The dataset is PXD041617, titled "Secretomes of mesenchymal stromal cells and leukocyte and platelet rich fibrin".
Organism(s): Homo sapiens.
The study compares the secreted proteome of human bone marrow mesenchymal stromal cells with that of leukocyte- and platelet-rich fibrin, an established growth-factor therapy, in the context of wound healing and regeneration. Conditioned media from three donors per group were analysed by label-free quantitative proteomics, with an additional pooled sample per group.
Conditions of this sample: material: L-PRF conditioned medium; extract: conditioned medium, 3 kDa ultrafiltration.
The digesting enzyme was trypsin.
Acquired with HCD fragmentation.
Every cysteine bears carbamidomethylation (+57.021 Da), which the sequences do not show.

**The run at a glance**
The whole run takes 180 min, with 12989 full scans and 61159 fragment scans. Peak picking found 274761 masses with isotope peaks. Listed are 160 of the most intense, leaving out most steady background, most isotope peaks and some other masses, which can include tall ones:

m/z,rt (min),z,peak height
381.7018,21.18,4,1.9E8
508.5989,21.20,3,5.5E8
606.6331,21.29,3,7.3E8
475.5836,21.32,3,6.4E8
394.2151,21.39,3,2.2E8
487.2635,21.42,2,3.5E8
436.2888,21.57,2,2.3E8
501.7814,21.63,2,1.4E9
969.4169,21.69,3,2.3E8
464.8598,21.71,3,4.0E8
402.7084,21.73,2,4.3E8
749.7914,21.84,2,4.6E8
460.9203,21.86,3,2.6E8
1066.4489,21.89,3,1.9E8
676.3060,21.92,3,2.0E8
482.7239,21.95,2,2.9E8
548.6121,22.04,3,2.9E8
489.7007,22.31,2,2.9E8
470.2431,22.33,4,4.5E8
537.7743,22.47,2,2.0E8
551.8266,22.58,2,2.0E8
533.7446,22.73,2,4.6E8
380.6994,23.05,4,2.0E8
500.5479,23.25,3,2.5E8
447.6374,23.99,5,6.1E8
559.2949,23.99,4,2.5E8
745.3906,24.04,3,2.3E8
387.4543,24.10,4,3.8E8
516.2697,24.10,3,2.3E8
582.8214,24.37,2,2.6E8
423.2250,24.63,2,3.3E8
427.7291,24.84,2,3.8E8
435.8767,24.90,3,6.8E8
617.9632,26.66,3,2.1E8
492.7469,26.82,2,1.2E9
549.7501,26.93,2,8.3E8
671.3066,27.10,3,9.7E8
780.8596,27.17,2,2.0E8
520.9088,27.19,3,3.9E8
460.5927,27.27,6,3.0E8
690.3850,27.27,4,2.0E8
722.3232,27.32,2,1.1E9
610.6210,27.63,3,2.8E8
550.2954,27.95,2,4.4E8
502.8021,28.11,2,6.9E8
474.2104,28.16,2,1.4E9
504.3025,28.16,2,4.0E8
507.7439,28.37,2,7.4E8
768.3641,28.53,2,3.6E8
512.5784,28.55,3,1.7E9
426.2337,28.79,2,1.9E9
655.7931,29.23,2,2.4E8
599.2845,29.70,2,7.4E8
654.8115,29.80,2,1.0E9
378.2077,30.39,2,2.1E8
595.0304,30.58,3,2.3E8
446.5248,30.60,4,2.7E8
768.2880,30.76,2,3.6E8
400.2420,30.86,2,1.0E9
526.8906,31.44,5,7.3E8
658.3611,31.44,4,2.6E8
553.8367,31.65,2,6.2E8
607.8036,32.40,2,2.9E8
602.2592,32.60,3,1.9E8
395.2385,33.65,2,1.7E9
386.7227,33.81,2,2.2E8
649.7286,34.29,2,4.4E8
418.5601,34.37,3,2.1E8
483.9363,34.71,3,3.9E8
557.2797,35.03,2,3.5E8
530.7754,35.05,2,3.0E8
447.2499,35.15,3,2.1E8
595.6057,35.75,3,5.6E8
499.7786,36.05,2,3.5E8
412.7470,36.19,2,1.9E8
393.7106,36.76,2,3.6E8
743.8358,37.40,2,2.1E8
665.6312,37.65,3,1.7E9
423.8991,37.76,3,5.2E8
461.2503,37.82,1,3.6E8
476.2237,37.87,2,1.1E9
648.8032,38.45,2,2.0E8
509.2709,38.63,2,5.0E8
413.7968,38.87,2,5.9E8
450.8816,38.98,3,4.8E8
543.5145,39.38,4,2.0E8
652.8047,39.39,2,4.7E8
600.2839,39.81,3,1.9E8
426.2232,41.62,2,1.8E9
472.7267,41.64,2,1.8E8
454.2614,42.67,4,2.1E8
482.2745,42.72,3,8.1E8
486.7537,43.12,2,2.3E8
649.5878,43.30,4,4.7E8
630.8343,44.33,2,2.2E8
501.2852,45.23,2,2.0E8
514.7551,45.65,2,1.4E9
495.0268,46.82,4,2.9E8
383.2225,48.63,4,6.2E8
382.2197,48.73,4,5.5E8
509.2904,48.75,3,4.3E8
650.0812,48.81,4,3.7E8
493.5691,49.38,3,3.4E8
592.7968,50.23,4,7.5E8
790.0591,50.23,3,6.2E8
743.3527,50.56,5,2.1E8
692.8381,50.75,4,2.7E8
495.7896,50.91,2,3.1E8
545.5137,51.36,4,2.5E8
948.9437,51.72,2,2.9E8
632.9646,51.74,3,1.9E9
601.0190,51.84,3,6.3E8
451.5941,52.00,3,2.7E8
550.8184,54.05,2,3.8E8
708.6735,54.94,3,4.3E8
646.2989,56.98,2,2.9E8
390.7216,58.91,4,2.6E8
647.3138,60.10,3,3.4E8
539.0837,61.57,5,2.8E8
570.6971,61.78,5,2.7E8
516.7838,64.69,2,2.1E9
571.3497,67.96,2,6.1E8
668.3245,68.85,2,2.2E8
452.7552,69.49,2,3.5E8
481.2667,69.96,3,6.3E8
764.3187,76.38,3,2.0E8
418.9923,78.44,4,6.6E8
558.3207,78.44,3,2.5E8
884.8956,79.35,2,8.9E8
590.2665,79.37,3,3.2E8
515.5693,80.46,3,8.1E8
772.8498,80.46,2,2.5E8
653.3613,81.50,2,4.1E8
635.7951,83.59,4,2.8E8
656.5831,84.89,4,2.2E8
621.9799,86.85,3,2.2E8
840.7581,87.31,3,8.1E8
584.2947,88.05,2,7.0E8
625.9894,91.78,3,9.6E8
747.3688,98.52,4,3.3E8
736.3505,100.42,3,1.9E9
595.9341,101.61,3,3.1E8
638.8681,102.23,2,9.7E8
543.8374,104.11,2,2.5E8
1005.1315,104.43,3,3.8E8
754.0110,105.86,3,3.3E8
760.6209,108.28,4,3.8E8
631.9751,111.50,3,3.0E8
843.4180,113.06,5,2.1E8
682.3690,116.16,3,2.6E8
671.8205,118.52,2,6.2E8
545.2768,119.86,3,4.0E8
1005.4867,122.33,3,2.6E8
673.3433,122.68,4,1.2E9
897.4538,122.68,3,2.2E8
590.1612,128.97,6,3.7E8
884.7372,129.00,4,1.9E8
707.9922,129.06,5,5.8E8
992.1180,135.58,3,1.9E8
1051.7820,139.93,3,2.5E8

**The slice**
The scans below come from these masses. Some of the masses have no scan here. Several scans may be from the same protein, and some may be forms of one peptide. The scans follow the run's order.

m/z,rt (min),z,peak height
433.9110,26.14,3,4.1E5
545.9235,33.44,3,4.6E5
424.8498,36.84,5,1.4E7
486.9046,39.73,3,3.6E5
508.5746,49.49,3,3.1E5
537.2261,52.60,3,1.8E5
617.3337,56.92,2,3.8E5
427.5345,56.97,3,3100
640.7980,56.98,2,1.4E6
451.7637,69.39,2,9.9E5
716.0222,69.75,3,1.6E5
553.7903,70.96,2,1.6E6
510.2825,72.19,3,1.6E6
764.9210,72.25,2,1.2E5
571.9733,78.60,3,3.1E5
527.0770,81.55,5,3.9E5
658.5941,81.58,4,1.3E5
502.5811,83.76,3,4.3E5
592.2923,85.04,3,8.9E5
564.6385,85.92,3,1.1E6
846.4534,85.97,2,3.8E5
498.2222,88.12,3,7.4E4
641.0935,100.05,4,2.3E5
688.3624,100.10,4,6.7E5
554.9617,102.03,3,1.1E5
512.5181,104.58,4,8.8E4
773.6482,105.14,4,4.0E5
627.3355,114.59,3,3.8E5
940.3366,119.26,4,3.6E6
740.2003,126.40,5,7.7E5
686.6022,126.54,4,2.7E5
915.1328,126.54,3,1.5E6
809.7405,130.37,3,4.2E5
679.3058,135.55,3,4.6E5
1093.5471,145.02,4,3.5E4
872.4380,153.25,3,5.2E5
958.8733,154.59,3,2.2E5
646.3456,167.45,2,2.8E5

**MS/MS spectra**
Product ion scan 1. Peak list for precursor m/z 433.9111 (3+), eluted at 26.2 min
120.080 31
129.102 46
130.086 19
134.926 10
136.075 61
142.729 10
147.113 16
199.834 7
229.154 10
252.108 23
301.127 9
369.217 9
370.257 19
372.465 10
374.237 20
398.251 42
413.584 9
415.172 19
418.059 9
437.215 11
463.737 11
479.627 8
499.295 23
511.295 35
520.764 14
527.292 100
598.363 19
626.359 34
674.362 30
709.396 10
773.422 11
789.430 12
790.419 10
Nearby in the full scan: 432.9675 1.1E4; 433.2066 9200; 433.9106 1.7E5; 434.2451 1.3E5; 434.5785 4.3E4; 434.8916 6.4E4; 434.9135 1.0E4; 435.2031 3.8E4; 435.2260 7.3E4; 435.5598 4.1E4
Peak labels:
147.113,y1 +K
374.237,y3 +NL
511.295,y4 +H
674.362,y5 +Y
773.422,y6 +V
398.251,b4
527.292,b5 +E
626.359,b6 +V
789.430,b7 +Y
463.737,b8++ +H
520.764,b9++ +N
129.102,y1-H2O
130.086,y1-NH3
370.257,a4
499.295,a5
598.363,a6
252.108,internal HN
301.127,internal YH
415.172,internal YHN
136.075,imm(Y)
Matches:
#1 RIGAEVYHNLK - 99%
Protein: Alpha-enolase (ENO1, P06733)

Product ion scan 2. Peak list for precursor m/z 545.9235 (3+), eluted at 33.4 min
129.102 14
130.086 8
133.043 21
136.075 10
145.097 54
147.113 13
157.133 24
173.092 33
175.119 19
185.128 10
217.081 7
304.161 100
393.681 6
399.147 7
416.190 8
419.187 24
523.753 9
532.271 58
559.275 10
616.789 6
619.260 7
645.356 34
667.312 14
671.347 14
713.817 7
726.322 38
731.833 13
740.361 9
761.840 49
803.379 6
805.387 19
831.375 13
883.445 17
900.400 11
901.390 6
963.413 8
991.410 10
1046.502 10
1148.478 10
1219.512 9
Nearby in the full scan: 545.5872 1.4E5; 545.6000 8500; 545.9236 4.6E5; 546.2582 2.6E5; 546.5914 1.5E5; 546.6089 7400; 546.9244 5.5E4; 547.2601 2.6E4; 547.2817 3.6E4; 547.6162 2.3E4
Peak labels:
147.113,y1 +K
883.445,y7
1046.502,y8 +Y
523.753,y8++
559.275,y9++ +A
616.789,y10++ +D
667.312,y11++ +T
731.833,y12++ +E
173.092,b2 +TA
129.102,y1-H2O
130.086,y1-NH3
145.097,a2
133.043,imm(C(cam))
136.075,imm(Y)
Matches:
#1 TAETDAYCGRYSLK at M+1 - 99%
Protein: Fibrocystin-L (PKHD1L1, Q86WI1)

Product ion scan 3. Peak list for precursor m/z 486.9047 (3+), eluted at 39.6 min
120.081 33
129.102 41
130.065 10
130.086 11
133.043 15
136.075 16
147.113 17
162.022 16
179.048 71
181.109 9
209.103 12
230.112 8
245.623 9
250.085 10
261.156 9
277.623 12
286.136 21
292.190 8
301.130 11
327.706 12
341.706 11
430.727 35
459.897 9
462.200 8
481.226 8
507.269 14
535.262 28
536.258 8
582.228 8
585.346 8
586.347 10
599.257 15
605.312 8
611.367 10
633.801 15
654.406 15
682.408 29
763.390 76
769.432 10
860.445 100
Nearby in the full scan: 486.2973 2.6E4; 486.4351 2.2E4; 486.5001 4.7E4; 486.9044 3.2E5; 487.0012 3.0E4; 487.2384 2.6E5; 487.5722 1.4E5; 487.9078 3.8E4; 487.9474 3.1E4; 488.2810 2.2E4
Peak labels: nothing assigned
Matches: none found

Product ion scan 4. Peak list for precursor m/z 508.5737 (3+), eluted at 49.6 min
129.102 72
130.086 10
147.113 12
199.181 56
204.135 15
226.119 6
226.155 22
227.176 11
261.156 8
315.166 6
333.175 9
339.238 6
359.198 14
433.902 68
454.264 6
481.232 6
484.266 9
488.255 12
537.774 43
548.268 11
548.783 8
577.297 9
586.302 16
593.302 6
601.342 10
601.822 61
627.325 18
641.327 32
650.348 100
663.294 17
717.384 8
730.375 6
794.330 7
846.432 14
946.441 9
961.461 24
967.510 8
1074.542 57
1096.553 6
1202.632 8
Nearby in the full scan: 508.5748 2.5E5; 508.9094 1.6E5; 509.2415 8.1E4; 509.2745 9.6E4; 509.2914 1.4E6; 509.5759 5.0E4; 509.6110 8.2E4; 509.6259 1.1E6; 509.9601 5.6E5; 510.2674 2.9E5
Peak labels:
147.113,y1 +K
261.156,y2 +N
548.268,y5 +GTE
663.294,y6 +D
794.330,y7 +M
488.255,b4
601.342,b5 +I
730.375,b6 +E
129.102,y1-H2O
130.086,y1-NH3
226.119,b2-H2O
Matches:
#1 DKLMIEMDGTENK - 90%
Protein: Alpha-enolase (ENO1, P06733)

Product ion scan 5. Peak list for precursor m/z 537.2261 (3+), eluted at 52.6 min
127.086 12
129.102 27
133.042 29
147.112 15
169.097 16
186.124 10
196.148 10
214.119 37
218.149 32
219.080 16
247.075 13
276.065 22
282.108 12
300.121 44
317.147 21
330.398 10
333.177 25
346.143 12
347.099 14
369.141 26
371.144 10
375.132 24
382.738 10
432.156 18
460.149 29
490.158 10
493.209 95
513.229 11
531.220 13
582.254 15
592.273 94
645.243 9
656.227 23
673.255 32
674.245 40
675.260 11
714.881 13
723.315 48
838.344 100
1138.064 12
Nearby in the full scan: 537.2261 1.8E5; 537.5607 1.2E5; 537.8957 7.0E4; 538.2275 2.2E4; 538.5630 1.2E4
Peak labels:
147.112,y1 +K
218.149,y2 +A
333.177,y3 +D
493.209,y4 +C
592.273,y5 +V
723.315,y6 +M
838.344,y7 +D
214.119,b2 +VN
513.229,b5 +PSD
673.255,b6 +C
129.102,y1-H2O
656.227,b6-NH3
186.124,a2
531.220,precursor-H2O+++
219.080,internal DM-CO
247.075,internal DM
276.065,internal DC
346.143,internal VDM
347.099,internal CDA
375.132,internal DCV
460.149,internal PSDC
490.158,internal DCVD
674.245,internal PSDCVD
133.042,imm(C(cam))
Matches:
#1 VNPSDCVDMVCDAK - 99%
Protein: Fibrocystin-L (PKHD1L1, Q86WI1)

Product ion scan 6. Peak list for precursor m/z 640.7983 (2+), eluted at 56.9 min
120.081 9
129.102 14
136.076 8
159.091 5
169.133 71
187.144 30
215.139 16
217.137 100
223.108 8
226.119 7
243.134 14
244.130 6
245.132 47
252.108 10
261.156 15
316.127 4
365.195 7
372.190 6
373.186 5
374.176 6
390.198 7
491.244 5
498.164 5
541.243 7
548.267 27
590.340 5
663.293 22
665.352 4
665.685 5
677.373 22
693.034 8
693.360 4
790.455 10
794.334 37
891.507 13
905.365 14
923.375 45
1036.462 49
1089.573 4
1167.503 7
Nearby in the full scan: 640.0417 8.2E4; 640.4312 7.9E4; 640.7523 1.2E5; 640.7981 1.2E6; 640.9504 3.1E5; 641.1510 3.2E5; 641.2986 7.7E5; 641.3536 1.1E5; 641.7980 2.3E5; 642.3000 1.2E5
Against scan 4, this peptide measures about 243.12 Da lighter. Recurring here: scan 4's y2, y5, y6 and y7. Shifted by that mass: scan 4's b4 to 245.132 (b2 here).
Peak labels:
261.156,y2 +NK
390.198,y3 +E
491.244,y4 +T
548.267,y5 +G
663.293,y6 +D
794.334,y7 +M
923.375,y8 +E
1036.462,y9 +I
1167.503,y10 +M
245.132,b2 +LM
129.102,y1-H2O
244.130,y2-NH3
372.190,y3-H2O
905.365,y8-H2O
217.137,a2
215.139,internal IE-CO
243.134,internal IE
374.176,internal MIE
Matches:
#1 LMIEMDGTENK - 99%
Protein: Alpha-enolase (ENO1, P06733)

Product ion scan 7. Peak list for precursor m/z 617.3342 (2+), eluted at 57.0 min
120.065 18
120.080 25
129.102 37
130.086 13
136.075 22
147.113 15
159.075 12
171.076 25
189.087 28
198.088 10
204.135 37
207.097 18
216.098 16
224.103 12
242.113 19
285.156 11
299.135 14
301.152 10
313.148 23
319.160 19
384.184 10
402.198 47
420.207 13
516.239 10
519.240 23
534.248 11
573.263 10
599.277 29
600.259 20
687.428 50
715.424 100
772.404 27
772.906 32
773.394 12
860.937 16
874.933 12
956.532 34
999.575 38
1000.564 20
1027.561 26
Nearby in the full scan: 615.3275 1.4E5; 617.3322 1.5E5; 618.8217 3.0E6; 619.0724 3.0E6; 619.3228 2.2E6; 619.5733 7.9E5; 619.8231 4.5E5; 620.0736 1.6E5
Peak labels:
120.065,y1 +T
207.097,y2 +S
519.240,y6
715.424,b7
956.532,b10 +PSG
1027.561,b11 +A
189.087,y2-H2O
687.428,a7
999.575,a11
198.088,internal SGA-H2O
216.098,internal SGA
224.103,internal PSG-H2O
242.113,internal PSG
313.148,internal PSGA
120.080,imm(F)
Matches:
#1 GLFRAAVPSGAST - 75%
Protein: Alpha-enolase (ENO1, P06733) (or a close relative), if the peptide is right

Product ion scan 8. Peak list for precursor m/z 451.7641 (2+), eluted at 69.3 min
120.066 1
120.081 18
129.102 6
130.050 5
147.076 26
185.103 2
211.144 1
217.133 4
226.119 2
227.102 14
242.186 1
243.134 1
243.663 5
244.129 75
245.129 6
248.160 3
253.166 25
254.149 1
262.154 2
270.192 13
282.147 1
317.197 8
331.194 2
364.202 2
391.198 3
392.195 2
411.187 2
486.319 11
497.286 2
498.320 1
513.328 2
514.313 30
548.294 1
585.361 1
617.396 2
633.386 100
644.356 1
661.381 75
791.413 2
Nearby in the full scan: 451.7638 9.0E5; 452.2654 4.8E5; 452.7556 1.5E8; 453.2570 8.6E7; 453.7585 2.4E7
Peak labels:
120.066,y1 +T
248.160,y2 +K
585.361,y5-H2O
282.147,b3-H2O
411.187,b4-H2O
Matches:
#1 EGLELLKT - 45%
Protein: Alpha-enolase (ENO1, P06733), if the peptide is right

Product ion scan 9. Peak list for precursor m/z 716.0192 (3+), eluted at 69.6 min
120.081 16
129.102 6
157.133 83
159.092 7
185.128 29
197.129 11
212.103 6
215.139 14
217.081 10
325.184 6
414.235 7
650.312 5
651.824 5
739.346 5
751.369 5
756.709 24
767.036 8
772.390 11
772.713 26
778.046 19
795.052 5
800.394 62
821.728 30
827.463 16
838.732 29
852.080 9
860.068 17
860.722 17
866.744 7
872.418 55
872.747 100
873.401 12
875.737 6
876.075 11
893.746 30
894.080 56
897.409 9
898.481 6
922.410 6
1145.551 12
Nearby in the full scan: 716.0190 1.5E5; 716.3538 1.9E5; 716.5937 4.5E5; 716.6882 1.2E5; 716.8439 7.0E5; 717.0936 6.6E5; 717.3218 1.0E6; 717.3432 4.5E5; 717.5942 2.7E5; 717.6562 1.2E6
Peak labels:
827.463,y7
414.235,y7++
129.102,y1-H2O
120.081,imm(F)
Matches:
#1 GKDATNVGDEGGFAPNILENK - 50%
Protein: Alpha-enolase (ENO1, P06733), if the peptide is right

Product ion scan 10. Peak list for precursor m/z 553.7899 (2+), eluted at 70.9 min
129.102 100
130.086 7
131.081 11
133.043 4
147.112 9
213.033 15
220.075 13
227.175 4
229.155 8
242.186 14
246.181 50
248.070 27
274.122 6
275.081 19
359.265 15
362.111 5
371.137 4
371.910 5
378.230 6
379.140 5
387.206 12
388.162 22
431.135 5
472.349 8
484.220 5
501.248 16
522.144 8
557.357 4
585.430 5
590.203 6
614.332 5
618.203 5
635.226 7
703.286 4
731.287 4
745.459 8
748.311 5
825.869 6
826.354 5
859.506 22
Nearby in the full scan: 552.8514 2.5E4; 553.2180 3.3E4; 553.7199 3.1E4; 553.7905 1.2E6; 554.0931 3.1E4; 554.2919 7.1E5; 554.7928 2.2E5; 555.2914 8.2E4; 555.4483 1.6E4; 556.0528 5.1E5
Peak labels:
246.181,y2 +KV
359.265,y3 +L
472.349,y4 +L
585.430,y5 +L
745.459,y6 +C
859.506,y7 +N
248.070,b2 +SC
362.111,b3 +N
522.144,b4 +C
635.226,b5 +L
748.311,b6 +L
229.155,y2-NH3
618.203,b5-NH3
731.287,b6-NH3
220.075,a2
387.206,internal CLL
388.162,internal NCL
501.248,internal NCLL
133.043,imm(C(cam))
Matches:
#1 SCNCLLLKV - 99%
Protein: Alpha-enolase (ENO1, P06733)

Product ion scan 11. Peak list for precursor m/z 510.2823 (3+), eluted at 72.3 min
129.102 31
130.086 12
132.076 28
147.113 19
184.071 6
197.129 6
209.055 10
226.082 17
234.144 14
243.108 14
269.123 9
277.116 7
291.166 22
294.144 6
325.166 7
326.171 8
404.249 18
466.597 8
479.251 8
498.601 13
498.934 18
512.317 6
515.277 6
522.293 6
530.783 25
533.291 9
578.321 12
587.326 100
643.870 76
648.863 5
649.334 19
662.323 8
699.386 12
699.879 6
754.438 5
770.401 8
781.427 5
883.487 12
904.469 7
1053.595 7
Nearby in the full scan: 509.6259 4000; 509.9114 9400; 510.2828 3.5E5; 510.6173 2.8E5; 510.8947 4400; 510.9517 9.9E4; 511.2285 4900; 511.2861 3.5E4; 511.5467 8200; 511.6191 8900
Peak labels:
147.113,y1 +K
234.144,y2 +S
291.166,y3 +G
404.249,y4 +L
533.291,y5 +E
904.469,y8 +IEE
530.783,y9++ +R
587.326,y10++ +L
643.870,y11++ +L
243.108,b2 +NQ
129.102,y1-H2O
130.086,y1-NH3
515.277,y5-H2O
578.321,y10-H2O++
699.386,y12-NH3++
226.082,b2-NH3
512.317,internal LRIE
Matches:
#1 NQLLRIEEELGSK - 99%
Protein: Alpha-enolase (ENO1, P06733)

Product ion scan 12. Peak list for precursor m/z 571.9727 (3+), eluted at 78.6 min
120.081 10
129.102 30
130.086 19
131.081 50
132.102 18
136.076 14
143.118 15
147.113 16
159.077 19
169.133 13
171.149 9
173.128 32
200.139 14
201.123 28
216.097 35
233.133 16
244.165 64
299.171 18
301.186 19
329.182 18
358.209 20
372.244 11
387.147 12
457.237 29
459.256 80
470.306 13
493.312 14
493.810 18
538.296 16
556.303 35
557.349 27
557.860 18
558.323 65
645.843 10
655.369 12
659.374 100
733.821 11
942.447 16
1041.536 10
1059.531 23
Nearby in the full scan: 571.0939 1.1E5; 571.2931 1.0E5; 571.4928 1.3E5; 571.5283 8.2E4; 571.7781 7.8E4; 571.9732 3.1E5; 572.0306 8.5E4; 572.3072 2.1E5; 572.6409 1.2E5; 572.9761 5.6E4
Peak labels:
147.113,y1 +K
244.165,y2 +P
358.209,y3 +N
459.256,y4 +T
558.323,y5 +V
659.374,y6 +T
1059.531,y10
159.077,b2 +SA
216.097,b3 +G
329.182,b4 +I
457.237,b5 +Q
556.303,b6 +V
655.369,b7 +V
942.447,b10 +GDD
129.102,y1-H2O
130.086,y1-NH3
538.296,b6-H2O
131.081,a2
301.186,a4
173.128,internal TV-CO
201.123,internal TV
299.171,internal GIQ
Matches:
#1 SAGIQVVGDDLTVTNPK - 99%
Protein: Alpha-enolase (ENO1, P06733)

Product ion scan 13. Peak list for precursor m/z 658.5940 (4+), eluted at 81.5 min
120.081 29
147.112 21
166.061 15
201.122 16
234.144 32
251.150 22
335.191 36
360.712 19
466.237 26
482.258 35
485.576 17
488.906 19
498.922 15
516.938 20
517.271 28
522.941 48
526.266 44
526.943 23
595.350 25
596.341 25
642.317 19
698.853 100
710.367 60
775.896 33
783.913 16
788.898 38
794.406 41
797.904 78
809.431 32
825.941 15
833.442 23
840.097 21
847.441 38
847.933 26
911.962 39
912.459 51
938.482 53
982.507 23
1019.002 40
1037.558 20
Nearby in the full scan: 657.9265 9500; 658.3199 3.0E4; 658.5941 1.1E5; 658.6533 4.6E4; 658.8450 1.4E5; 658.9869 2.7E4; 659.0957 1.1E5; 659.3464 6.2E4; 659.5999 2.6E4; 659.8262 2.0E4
Peak labels:
147.112,y1 +K
234.144,y2 +S
335.191,y3 +T
482.258,y4 +F
595.350,y5 +L
710.367,y6 +D
809.431,y7 +V
938.482,y8 +E
1037.558,y9 +V
794.406,y21+++
840.097,y22+++ +H
251.150,b2 +IH
360.712,b6++
982.507,b8 +FD
698.853,b12++
466.237,b12+++
797.904,b14++ +PT
847.441,b15++ +V
911.962,b16++ +E
1019.002,b18++ +VD
526.266,b9-H2O++
788.898,b14-H2O++
201.122,internal TV
120.081,imm(F)
912.459,b16++ isotope
Matches:
#1 IHAREIFDSRGNPTVEVDLFTSK - 99%
Protein: Alpha-enolase (ENO1, P06733)

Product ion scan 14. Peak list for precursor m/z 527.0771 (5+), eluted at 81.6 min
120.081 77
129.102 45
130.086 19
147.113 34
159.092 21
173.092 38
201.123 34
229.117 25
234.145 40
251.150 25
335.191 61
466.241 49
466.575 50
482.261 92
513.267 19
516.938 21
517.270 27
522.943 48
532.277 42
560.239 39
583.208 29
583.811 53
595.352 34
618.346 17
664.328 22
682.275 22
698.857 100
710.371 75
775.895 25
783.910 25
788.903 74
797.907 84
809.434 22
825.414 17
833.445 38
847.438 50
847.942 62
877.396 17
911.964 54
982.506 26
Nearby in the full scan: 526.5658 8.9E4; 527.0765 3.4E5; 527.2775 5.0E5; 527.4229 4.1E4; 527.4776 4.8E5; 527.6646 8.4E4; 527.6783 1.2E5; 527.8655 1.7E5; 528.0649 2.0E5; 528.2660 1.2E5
The same neutral mass as scan 13, at another charge and at about the same time. The peaks in common include that scan's b16++, y1, y2, y3, y4, y5, y6 and y7.
Peak labels:
147.113,y1 +K
234.145,y2 +S
335.191,y3 +T
482.261,y4 +F
595.352,y5 +L
710.371,y6 +D
809.434,y7 +V
825.414,y15++
251.150,b2 +IH
982.506,b8
698.857,b12++
466.241,b12+++
797.907,b14++ +PT
532.277,b14+++
847.438,b15++ +V
911.964,b16++ +E
129.102,y1-H2O
130.086,y1-NH3
159.092,y3-H2O++
788.903,b14-H2O++
201.123,internal TV
229.117,internal VE
120.081,imm(F)
466.575,b12+++ isotope
847.942,b15++ isotope
Matches:
#1 IHAREIFDSRGNPTVEVDLFTSK - 99%
Protein: Alpha-enolase (ENO1, P06733)

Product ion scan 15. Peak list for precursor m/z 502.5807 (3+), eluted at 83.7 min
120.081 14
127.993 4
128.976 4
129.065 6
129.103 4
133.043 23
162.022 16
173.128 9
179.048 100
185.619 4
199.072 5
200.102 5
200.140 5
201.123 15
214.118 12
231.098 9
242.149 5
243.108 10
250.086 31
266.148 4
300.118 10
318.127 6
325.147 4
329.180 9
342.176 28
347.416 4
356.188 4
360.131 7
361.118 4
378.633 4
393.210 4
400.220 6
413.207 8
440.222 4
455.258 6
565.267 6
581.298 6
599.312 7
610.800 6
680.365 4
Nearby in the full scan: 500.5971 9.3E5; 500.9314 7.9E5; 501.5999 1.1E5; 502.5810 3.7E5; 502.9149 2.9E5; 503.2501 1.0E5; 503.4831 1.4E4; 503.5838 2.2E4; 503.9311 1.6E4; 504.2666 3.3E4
Peak labels:
179.048,y1 +C
250.086,y2 +A
214.118,b2 +VN
342.176,b3 +Q
455.258,b4 +I
599.312,b6 +GS
360.131,y3-H2O
361.118,y3-NH3
325.147,b3-NH3
581.298,b6-H2O
680.365,b7-H2O
173.128,internal VT-CO
200.102,internal QA
201.123,internal VT
231.098,internal TE
242.149,internal QI
243.108,internal NQ
300.118,internal TES-H2O
318.127,internal TES
329.180,internal SIQ
400.220,internal SIQA
133.043,imm(C(cam))
Matches:
#1 VNQIGSVTESIQAC - 45%
#2 VNQIGSVTESLQAC - 45%
Protein: Alpha-enolase (ENO1, P06733) (or a close relative)

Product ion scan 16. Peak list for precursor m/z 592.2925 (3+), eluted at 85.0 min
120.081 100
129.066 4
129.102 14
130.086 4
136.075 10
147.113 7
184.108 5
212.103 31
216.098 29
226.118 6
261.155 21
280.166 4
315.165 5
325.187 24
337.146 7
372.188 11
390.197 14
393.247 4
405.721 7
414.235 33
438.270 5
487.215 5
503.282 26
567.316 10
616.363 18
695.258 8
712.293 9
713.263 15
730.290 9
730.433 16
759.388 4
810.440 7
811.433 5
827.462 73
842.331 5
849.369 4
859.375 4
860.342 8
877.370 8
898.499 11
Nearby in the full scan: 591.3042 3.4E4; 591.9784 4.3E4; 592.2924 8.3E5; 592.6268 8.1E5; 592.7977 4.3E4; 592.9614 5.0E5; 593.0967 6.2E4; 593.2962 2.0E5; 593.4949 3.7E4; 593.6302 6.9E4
Peak labels:
147.113,y1 +K
261.155,y2 +N
390.197,y3 +E
503.282,y4 +L
616.363,y5 +I
827.462,y7 +PN
414.235,y7++
898.499,y8 +A
216.098,b2 +TN
315.165,b3 +V
372.188,b4 +G
487.215,b5 +D
877.370,b9
129.102,y1-H2O
130.086,y1-NH3
810.440,y7-NH3
405.721,y7-NH3++
712.293,b8-H2O
860.342,b9-NH3
849.369,a9
184.108,internal PN-CO
212.103,internal PN
325.187,internal PNI
438.270,internal PNIL
567.316,internal PNILE
120.081,imm(F)
Matches:
#1 TNVGDEGGFAPNILENK - 99%
Protein: Alpha-enolase (ENO1, P06733)

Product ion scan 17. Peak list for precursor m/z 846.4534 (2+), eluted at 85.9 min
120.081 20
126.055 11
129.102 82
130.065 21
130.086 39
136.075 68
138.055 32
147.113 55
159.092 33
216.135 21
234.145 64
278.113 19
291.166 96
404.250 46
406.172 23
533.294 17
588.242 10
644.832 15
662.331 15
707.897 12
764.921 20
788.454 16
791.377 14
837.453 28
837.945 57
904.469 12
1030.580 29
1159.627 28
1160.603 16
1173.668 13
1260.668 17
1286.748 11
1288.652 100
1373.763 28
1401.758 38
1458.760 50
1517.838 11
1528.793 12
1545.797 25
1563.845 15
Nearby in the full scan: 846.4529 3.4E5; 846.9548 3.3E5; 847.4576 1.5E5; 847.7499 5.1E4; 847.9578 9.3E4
Relative to scan 11, the neutral mass is about 163.07 Da heavier. Recurring here: scan 11's y1, y2, y3, y4, y5 and y8. Shifted by that mass: scan 11's b2 to 406.172 (b3 here).
Peak labels:
147.113,y1 +K
234.145,y2 +S
291.166,y3 +G
404.250,y4 +L
533.294,y5 +E
662.331,y6 +E
791.377,y7 +E
904.469,y8 +I
1173.668,y10 +LR
1286.748,y11 +L
707.897,y12++ +Q
764.921,y13++ +N
278.113,b2 +YN
406.172,b3 +Q
788.454,b6 +LLR
1030.580,b8 +IE
1159.627,b9 +E
1288.652,b10 +E
644.832,b10++
1401.758,b11 +L
1458.760,b12 +G
1545.797,b13 +S
129.102,y1-H2O
130.086,y1-NH3
216.135,y2-H2O
1528.793,b13-NH3
1260.668,a10
837.453,precursor-H2O++
837.945,precursor-NH3++
136.075,imm(Y)
Matches:
#1 YNQLLRIEEELGSK - 99%
Protein: Alpha-enolase (ENO1, P06733)

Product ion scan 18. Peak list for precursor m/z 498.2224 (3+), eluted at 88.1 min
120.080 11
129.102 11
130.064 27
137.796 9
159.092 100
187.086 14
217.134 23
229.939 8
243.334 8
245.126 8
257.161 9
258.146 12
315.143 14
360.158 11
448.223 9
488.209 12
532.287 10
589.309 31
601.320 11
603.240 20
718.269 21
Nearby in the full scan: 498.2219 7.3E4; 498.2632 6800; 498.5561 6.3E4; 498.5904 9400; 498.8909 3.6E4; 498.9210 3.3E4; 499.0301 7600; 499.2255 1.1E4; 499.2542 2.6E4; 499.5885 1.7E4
Peak labels:
532.287,y4
589.309,y5 +G
245.126,b2 +PF
360.158,b3 +D
488.209,b4 +Q
603.240,b5 +D
718.269,b6 +D
129.102,y1-H2O
257.161,y2-H2O
258.146,y2-NH3
217.134,a2
315.143,internal WQ
120.080,imm(F)
159.092,imm(W)
Matches:
#1 PFDQDDWGAWQK - 99%
Protein: Alpha-enolase (ENO1, P06733)

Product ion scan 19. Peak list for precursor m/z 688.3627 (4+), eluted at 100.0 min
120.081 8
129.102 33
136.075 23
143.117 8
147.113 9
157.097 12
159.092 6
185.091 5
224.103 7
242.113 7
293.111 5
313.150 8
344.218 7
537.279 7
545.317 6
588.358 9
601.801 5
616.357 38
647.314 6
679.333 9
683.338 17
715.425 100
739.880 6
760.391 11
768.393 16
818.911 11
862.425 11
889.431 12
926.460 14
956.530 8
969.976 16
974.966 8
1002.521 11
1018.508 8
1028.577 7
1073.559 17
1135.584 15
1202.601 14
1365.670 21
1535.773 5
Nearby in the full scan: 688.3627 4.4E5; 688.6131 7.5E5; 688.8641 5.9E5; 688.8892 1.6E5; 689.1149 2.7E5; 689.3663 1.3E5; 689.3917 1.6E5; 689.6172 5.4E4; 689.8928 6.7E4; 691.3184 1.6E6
Peak labels:
147.113,y1 +K
647.314,y5
760.391,y6 +L
889.431,y7 +E
1002.521,y8 +L
1073.559,y9 +A
537.279,y9++
1202.601,y10 +E
601.801,y10++
1365.670,y11 +Y
683.338,y11++
739.880,y12++ +I
1535.773,y13 +G
768.393,y13++
818.911,y14++ +T
862.425,y15++ +S
926.460,y17++ +GA
969.976,y18++ +S
1018.508,y19++ +P
679.333,y19+++
545.317,b5
616.357,b6 +A
715.425,b7 +V
956.530,b10 +PSG
129.102,y1-H2O
143.117,a2
588.358,a6
157.097,internal PS-CO
185.091,internal PS
224.103,internal PSG-H2O
242.113,internal PSG
293.111,internal YE
313.150,internal PSGA
120.081,imm(F)
136.075,imm(Y)
Matches:
#1 GLFRAAVPSGASTGIYEALELRDNDK - 99%
Protein: Alpha-enolase (ENO1, P06733)

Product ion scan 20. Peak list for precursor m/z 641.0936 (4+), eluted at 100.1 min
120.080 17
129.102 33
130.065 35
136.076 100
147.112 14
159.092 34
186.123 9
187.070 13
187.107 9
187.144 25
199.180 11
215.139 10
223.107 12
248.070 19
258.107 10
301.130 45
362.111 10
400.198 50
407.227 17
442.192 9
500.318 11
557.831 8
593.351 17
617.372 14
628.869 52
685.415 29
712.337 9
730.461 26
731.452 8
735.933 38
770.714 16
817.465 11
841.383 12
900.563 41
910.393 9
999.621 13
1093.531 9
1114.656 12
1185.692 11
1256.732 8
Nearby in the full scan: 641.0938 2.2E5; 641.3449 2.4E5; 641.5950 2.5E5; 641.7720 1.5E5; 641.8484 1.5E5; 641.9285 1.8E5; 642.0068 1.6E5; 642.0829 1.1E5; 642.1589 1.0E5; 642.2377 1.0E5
Peak labels:
147.112,y1 +K
617.372,y5
730.461,y6 +L
900.563,y8 +GI
999.621,y9 +V
500.318,y9++
1114.656,y10 +D
557.831,y10++
1185.692,y11 +A
593.351,y11++
1256.732,y12 +A
628.869,y12++
685.415,y13++ +L
735.933,y14++ +T
817.465,y15++ +Y
301.130,b2 +YH
400.198,b3 +V
712.337,b7
841.383,b8 +E
129.102,y1-H2O
187.070,internal GE
187.144,internal TL-CO
215.139,internal TL
258.107,internal AAD
442.192,internal PGTGE
136.076,imm(Y)
Matches:
#1 YHVPGTGESYTLAADVGILSRNIK - 99%
Protein: Fibrocystin-L (PKHD1L1, Q86WI1)

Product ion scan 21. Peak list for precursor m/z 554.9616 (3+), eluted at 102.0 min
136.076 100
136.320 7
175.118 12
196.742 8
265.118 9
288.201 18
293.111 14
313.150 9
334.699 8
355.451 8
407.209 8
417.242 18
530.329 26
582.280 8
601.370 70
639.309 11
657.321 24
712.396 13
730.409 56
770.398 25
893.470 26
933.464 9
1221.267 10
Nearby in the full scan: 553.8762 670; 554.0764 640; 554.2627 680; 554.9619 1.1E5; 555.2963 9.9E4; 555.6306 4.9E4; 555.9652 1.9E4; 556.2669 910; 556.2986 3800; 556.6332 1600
Peak labels:
175.118,y1 +R
288.201,y2 +L
417.242,y3 +E
530.329,y4 +L
601.370,y5 +A
730.409,y6 +E
893.470,y7 +Y
657.321,b8
770.398,b9 +I
933.464,b10 +Y
712.396,y6-H2O
582.280,b7-H2O
639.309,b8-H2O
265.118,internal YE-CO
293.111,internal YE
313.150,internal PSGA
136.076,imm(Y)
Matches:
#1 VPSGASTGIYEALELR - 99%
Protein: Alpha-enolase (ENO1, P06733) (or a close relative)

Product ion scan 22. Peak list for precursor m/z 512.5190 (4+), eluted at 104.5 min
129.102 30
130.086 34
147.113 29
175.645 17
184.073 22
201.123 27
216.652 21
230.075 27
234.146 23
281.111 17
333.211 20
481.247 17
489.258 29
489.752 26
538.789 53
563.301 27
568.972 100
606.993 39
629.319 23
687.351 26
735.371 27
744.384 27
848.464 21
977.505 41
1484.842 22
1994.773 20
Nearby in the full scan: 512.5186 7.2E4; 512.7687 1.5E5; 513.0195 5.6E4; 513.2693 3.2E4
Peak labels:
147.113,y1 +K
234.146,y2 +S
333.211,y3 +V
735.371,y6 +MRD
848.464,y7 +L
977.505,y8 +E
489.258,y8++
538.789,y9++ +V
568.972,y14+++
230.075,b2 +ND
129.102,y1-H2O
130.086,y1-NH3
Matches:
#1 NDLTREEIVELMRDVSK - 99%
Protein: Caspase-3 (CASP3, P42574)

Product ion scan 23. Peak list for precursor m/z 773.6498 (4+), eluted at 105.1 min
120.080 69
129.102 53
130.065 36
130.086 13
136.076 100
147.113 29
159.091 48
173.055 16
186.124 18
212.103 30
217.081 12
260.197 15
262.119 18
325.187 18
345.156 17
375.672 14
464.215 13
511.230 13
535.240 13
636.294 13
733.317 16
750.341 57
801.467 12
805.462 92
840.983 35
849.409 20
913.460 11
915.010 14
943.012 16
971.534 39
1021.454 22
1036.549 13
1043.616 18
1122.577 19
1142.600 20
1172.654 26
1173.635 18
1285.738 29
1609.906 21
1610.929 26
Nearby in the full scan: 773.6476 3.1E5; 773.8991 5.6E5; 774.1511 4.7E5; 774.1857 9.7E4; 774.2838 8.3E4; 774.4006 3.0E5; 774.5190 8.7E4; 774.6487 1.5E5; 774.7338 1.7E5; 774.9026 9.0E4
Peak labels:
147.113,y1 +K
260.197,y2 +L
801.467,y7
1043.616,y9 +NK
1172.654,y10 +E
1285.738,y11 +L
1609.906,y14 +PNI
805.462,y14++
840.983,y15++ +A
943.012,y17++ +GF
971.534,y18++ +G
464.215,b4
636.294,b6 +AT
750.341,b7 +N
375.672,b7++
849.409,b8 +V
1021.454,b10 +GD
511.230,b10++
129.102,y1-H2O
130.086,y1-NH3
733.317,b7-NH3
173.055,internal GD
186.124,internal GK
212.103,internal PN
262.119,internal GGF
325.187,internal PNI
120.080,imm(F)
136.076,imm(Y)
Matches:
#1 YGKDATNVGDEGGFAPNILENKEGLELLK - 99%
Protein: Alpha-enolase (ENO1, P06733)

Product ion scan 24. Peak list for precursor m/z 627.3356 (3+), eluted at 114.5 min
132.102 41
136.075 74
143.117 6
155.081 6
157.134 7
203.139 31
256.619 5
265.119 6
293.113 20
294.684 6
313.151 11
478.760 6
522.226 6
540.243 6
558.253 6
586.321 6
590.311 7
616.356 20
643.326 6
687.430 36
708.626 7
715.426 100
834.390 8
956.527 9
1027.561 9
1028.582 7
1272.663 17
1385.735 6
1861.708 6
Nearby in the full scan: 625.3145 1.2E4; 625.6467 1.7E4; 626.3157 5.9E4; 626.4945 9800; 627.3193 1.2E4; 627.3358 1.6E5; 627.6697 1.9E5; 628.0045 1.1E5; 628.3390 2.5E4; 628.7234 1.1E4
Relative to scan 19, this peptide measures about 870.44 Da lighter. The peaks in common include scan 19's b6, b7 and b10.
Peak labels:
132.102,y1 +L
203.139,y2 +A
616.356,b6
715.426,b7 +V
956.527,b10 +PSG
1027.561,b11 +A
1272.663,b14 +STG
1385.735,b15 +I
590.311,y5-H2O
143.117,a2
687.430,a7
265.119,internal YE-CO
293.113,internal YE
313.151,internal PSGA
136.075,imm(Y)
Matches:
#1 GLFRAAVPSGASTGIYEAL - 90%
Protein: Alpha-enolase (ENO1, P06733) (or a close relative)

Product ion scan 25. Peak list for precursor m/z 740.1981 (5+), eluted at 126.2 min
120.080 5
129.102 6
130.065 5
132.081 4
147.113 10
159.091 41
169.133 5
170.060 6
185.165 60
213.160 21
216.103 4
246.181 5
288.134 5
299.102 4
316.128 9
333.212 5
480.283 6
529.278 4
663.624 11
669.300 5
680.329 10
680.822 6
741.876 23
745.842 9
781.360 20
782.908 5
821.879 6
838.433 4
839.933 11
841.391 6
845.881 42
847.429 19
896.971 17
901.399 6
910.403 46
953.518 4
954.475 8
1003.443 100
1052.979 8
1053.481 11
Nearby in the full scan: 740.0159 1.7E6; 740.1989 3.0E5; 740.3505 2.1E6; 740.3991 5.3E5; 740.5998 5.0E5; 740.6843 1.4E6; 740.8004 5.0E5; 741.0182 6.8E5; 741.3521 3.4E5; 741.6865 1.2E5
Peak labels:
147.113,y1 +K
841.391,y9
954.475,y10 +I
741.876,y15++
839.933,y17++ +PV
782.908,b15++
847.429,b16++ +E
896.971,b17++ +V
953.518,b18++ +I
838.433,b16-H2O++
129.102,a2
529.278,internal PAFNV
120.080,imm(F)
Matches:
#1 GVPLYRHIADLAGNSEVILPVPAFNVINGGSHAGNK - 90%
Protein: Alpha-enolase (ENO1, P06733)

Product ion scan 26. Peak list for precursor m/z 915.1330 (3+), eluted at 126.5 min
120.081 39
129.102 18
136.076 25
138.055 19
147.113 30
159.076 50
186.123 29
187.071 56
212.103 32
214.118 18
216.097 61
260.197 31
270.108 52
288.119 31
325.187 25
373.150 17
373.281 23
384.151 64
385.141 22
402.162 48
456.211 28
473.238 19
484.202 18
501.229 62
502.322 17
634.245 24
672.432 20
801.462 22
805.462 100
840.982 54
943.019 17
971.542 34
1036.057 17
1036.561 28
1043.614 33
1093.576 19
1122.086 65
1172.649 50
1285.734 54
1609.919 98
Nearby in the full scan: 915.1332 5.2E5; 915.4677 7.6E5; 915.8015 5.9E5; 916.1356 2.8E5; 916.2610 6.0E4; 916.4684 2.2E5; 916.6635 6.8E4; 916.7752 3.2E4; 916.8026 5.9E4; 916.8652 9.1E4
Relative to scan 23, this peptide measures about 348.19 Da lighter. Shared peaks include scan 23's y9, y10, y11, y14, y14++, y15++, y17++ and y18++.
Peak labels:
147.113,y1 +K
260.197,y2 +L
373.281,y3 +L
502.322,y4 +E
672.432,y6 +GL
801.462,y7 +E
1043.614,y9 +NK
1172.649,y10 +E
1285.734,y11 +L
1609.919,y14 +PNI
805.462,y14++
840.982,y15++ +A
943.019,y17++ +GF
971.542,y18++ +G
1036.057,y19++ +E
1093.576,y20++ +D
1122.086,y21++ +G
187.071,b2 +DA
288.119,b3 +T
402.162,b4 +N
501.229,b5 +V
129.102,y1-H2O
270.108,b3-H2O
384.151,b4-H2O
385.141,b4-NH3
484.202,b5-NH3
159.076,a2
473.238,a5
186.123,internal NV-CO
212.103,internal PN
214.118,internal NV
216.097,internal TN
325.187,internal PNI
120.081,imm(F)
1036.561,y19++ isotope
Matches:
#1 DATNVGDEGGFAPNILENKEGLELLK - 99%
Protein: Alpha-enolase (ENO1, P06733)

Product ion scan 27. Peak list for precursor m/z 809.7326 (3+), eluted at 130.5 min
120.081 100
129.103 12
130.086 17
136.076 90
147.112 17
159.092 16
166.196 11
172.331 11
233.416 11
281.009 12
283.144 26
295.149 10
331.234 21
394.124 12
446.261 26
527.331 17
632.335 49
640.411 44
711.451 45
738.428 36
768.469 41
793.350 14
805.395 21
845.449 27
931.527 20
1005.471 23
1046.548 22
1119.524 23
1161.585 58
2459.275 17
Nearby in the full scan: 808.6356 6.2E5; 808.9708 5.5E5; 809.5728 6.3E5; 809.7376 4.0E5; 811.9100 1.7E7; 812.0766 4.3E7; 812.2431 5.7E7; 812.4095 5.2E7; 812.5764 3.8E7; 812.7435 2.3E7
Peak labels:
147.112,y1 +K
331.234,y3 +AL
446.261,y4 +D
632.335,y5 +W
845.449,y7 +NV
1005.471,y8 +C
1119.524,y9 +N
527.331,b5
640.411,b6 +L
711.451,b7 +A
768.469,b8 +G
931.527,b9 +Y
1046.548,b10 +D
1161.585,b11 +D
129.103,y1-H2O
130.086,y1-NH3
394.124,internal YDD
120.081,imm(F)
136.076,imm(Y)
159.092,imm(W)
Matches:
#1 SGRLLLAGYDDFNCNVWDALK - 99%
Protein: Guanine nucleotide-binding protein G(I)/G(S)/G(T) subunit beta-1 (GNB1, P62873)

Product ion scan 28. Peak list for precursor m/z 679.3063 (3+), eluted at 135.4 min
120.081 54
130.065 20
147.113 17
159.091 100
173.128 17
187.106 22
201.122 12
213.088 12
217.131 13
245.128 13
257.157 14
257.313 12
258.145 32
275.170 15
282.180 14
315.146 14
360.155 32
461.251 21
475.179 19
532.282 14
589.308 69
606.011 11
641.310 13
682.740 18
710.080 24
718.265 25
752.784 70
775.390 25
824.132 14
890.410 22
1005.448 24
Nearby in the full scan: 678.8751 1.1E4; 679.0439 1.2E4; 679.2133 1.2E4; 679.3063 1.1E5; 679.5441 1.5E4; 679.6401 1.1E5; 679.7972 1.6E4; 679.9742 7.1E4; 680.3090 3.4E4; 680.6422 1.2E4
Peak labels:
147.113,y1 +K
275.170,y2 +Q
461.251,y3 +W
532.282,y4 +A
589.308,y5 +G
775.390,y6 +W
890.410,y7 +D
1005.448,y8 +D
187.106,b2 +VS
641.310,b6
258.145,y2-NH3
282.180,b3-H2O
173.128,internal SI-CO
201.122,internal SI
213.088,internal DP
217.131,internal PF-CO
245.128,internal PF
315.146,internal WQ
360.155,internal DPF
475.179,internal DPFD
718.265,internal PFDQDD
120.081,imm(F)
159.091,imm(W)
Matches:
#1 VSIEDPFDQDDWGAWQK - 99%
Protein: Alpha-enolase (ENO1, P06733)

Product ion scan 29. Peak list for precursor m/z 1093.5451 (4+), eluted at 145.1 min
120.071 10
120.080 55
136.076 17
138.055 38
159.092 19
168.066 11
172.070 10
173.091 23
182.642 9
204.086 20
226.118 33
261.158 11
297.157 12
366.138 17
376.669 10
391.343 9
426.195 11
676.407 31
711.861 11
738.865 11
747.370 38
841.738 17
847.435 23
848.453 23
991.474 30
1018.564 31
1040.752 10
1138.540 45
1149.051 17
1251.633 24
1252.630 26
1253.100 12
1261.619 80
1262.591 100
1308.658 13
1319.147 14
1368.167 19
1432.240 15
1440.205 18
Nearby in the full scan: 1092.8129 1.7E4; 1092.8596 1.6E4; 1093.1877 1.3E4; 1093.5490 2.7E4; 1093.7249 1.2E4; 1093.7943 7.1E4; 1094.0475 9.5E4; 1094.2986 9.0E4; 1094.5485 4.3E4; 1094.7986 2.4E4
Peak labels:
676.407,y5
848.453,y7 +GD
1018.564,y9 +GI
1149.051,y20++
1261.619,y22++ +PQ
847.435,b7
991.474,b9 +GS
1138.540,b10 +F
1251.633,b11 +L
1308.658,b12 +G
711.861,b13++ +N
747.370,b14++ +A
1253.100,y22-NH3++
738.865,b14-NH3++
1368.167,b25-H2O++
172.070,internal GN
226.118,internal PQ
261.158,internal FL
297.157,internal PQA
426.195,internal PQAE
120.080,imm(F)
136.076,imm(Y)
159.092,imm(W)
1252.630,b11 isotope
Matches:
#1 SFLRDIDGSFLGNAGSVIPQAEYEWDGNSQVGIGDYRIPK - 90%
Protein: Fibrocystin-L (PKHD1L1, Q86WI1)

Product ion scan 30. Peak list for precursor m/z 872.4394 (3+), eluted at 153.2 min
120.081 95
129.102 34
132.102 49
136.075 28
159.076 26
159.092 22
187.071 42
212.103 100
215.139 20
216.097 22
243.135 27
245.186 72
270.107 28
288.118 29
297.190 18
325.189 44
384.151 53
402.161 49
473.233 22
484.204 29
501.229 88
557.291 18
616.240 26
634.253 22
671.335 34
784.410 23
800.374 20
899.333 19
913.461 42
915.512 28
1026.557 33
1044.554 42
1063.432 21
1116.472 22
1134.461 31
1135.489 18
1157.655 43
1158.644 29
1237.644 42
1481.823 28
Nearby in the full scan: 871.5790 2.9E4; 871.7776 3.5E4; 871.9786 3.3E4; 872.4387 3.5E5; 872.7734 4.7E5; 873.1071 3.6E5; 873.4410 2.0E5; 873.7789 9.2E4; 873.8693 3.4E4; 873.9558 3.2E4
Compared with scan 26, this peptide measures about 128.08 Da lighter. The peaks in common include that scan's b2, b3, b4 and b5. Shifted by that mass: that scan's y9 to 915.512 (y8 here), y10 to 1044.554 (y9 here), y14 to 1481.823 (y13 here).
Peak labels:
132.102,y1 +L
245.186,y2 +L
915.512,y8
1044.554,y9 +E
1481.823,y13
187.071,b2 +DA
288.118,b3 +T
402.161,b4 +N
501.229,b5 +V
1063.432,b11
1134.461,b12 +A
270.107,b3-H2O
384.151,b4-H2O
484.204,b5-NH3
899.333,b10-NH3
159.076,a2
473.233,a5
212.103,internal PN
215.139,internal LE-CO
216.097,internal TN
243.135,internal LE
325.189,internal PNI
120.081,imm(F)
Matches:
#1 DATNVGDEGGFAPNILENKEGLELL - 90%
Protein: Alpha-enolase (ENO1, P06733)

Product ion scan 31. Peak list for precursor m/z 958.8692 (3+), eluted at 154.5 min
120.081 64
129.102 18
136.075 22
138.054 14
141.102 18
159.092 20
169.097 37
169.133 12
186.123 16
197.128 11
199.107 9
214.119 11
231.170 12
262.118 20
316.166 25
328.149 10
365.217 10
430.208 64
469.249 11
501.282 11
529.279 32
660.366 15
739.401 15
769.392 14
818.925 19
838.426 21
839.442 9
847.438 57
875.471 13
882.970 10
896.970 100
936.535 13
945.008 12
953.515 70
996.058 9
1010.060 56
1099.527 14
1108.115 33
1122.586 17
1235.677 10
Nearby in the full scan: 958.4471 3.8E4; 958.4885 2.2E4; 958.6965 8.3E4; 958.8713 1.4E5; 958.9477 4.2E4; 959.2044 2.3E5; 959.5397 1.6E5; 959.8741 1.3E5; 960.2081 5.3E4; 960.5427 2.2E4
Against scan 25, this peptide measures about 822.37 Da lighter. Shared peaks include that scan's b16++, b17++ and b18++.
Peak labels:
231.170,y2 +VI
660.366,y6
936.535,b8
1122.586,b10 +AD
1235.677,b11 +L
739.401,b14++ +AGN
847.438,b16++ +SE
896.970,b17++ +V
953.515,b18++ +I
1010.060,b19++ +L
1108.115,b21++ +PV
838.426,b16-H2O++
945.008,b18-NH3++
129.102,a2
141.102,internal PA-CO
169.097,internal PA
169.133,internal VP-CO
186.123,internal NV-CO
197.128,internal VP
214.119,internal NV
262.118,internal FN
316.166,internal PAF
365.217,internal PVPA
430.208,internal PAFN
529.279,internal PAFNV
120.081,imm(F)
136.075,imm(Y)
Matches:
#1 GVPLYRHIADLAGNSEVILPVPAFNVI - 90%
Protein: Alpha-enolase (ENO1, P06733)

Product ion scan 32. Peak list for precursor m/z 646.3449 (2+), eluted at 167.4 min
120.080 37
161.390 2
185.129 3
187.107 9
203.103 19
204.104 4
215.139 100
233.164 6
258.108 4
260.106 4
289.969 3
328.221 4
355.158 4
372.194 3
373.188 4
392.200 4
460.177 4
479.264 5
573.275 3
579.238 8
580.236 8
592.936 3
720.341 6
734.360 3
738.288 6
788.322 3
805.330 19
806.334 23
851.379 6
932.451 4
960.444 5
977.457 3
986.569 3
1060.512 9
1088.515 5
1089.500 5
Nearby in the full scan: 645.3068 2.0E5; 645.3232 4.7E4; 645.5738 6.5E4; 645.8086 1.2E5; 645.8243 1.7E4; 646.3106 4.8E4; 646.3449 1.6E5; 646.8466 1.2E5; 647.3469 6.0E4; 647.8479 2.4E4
Peak labels:
215.139,y2 +PV
328.221,y3 +L
185.129,b2 +LA
573.275,b5 +MQE
720.341,b6 +F
851.379,b7 +M
1060.512,b9-NH3
258.108,internal QE
260.106,internal MQ
392.200,internal FMI
120.080,imm(F)
Matches:
#1 LAMQEFMILPV - 99%
Protein: Alpha-enolase (ENO1, P06733) (or a close relative)

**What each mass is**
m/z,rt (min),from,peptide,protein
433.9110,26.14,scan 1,RIGAEVYHNLK,ENO1
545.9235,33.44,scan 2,TAETDAYCGRYSLK at M+1,PKHD1L1
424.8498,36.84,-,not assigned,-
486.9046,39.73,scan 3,not assigned,-
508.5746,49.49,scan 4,DKLMIEMDGTENK,ENO1
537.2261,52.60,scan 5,VNPSDCVDMVCDAK,PKHD1L1
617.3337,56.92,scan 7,GLFRAAVPSGAST (uncertain),"ENO1 (or a close relative), if the peptide is right"
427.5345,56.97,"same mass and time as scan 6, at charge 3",LMIEMDGTENK,ENO1
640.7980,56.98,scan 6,LMIEMDGTENK,ENO1
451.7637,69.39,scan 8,EGLELLKT (only a guess),"ENO1, if the peptide is right"
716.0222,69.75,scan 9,GKDATNVGDEGGFAPNILENK (uncertain),"ENO1, if the peptide is right"
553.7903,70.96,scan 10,SCNCLLLKV,ENO1
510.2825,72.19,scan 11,NQLLRIEEELGSK,ENO1
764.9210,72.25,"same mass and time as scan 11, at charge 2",NQLLRIEEELGSK,ENO1
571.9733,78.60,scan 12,SAGIQVVGDDLTVTNPK,ENO1
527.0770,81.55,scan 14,IHAREIFDSRGNPTVEVDLFTSK,ENO1
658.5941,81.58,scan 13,IHAREIFDSRGNPTVEVDLFTSK,ENO1
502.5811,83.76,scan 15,VNQIGSVTESIQAC (I or L uncertain),ENO1 (or a close relative)
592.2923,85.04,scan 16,TNVGDEGGFAPNILENK,ENO1
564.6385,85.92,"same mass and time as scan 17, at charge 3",YNQLLRIEEELGSK,ENO1
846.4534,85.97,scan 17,YNQLLRIEEELGSK,ENO1
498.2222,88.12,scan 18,PFDQDDWGAWQK,ENO1
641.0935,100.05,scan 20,YHVPGTGESYTLAADVGILSRNIK,PKHD1L1
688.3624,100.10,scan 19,GLFRAAVPSGASTGIYEALELRDNDK,ENO1
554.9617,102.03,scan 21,VPSGASTGIYEALELR,ENO1 (or a close relative)
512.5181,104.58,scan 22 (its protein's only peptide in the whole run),NDLTREEIVELMRDVSK,CASP3 (rests on one peptide)
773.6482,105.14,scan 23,YGKDATNVGDEGGFAPNILENKEGLELLK,ENO1
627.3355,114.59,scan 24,GLFRAAVPSGASTGIYEAL,ENO1 (or a close relative)
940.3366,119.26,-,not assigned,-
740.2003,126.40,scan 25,GVPLYRHIADLAGNSEVILPVPAFNVINGGSHAGNK,ENO1
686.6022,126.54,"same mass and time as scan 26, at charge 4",DATNVGDEGGFAPNILENKEGLELLK,ENO1
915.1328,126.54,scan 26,DATNVGDEGGFAPNILENKEGLELLK,ENO1
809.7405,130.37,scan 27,SGRLLLAGYDDFNCNVWDALK,GNB1
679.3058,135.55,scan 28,VSIEDPFDQDDWGAWQK,ENO1
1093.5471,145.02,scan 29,SFLRDIDGSFLGNAGSVIPQAEYEWDGNSQVGIGDYRIPK,PKHD1L1
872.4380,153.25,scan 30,DATNVGDEGGFAPNILENKEGLELL,ENO1
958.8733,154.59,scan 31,GVPLYRHIADLAGNSEVILPVPAFNVI,ENO1
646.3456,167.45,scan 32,LAMQEFMILPV,ENO1 (or a close relative)

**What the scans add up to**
- Scans 1, 4, 6, 10, 11, 12, 13, 14, 15, 16, 17, 18, 19, 21, 23, 24, 25, 26, 28, 30, 31 and 32: 21 peptides of Alpha-enolase (ENO1, P06733). These scans cover residues 6-54, 91-103, 127-173, 183-193, 200-228, 290-306, 310-326, 336-357 and 407-420 of its 434 residues. 4 of the peptides could also come from a close relative. Scans 7, 8 and 9 may belong here too.
- Scans 2, 5, 20 and 29: 4 peptides of Fibrocystin-L (PKHD1L1, Q86WI1). These scans cover residues 704-717, 3239-3262, 3667-3680 and 3683-3722 of its 4243 residues.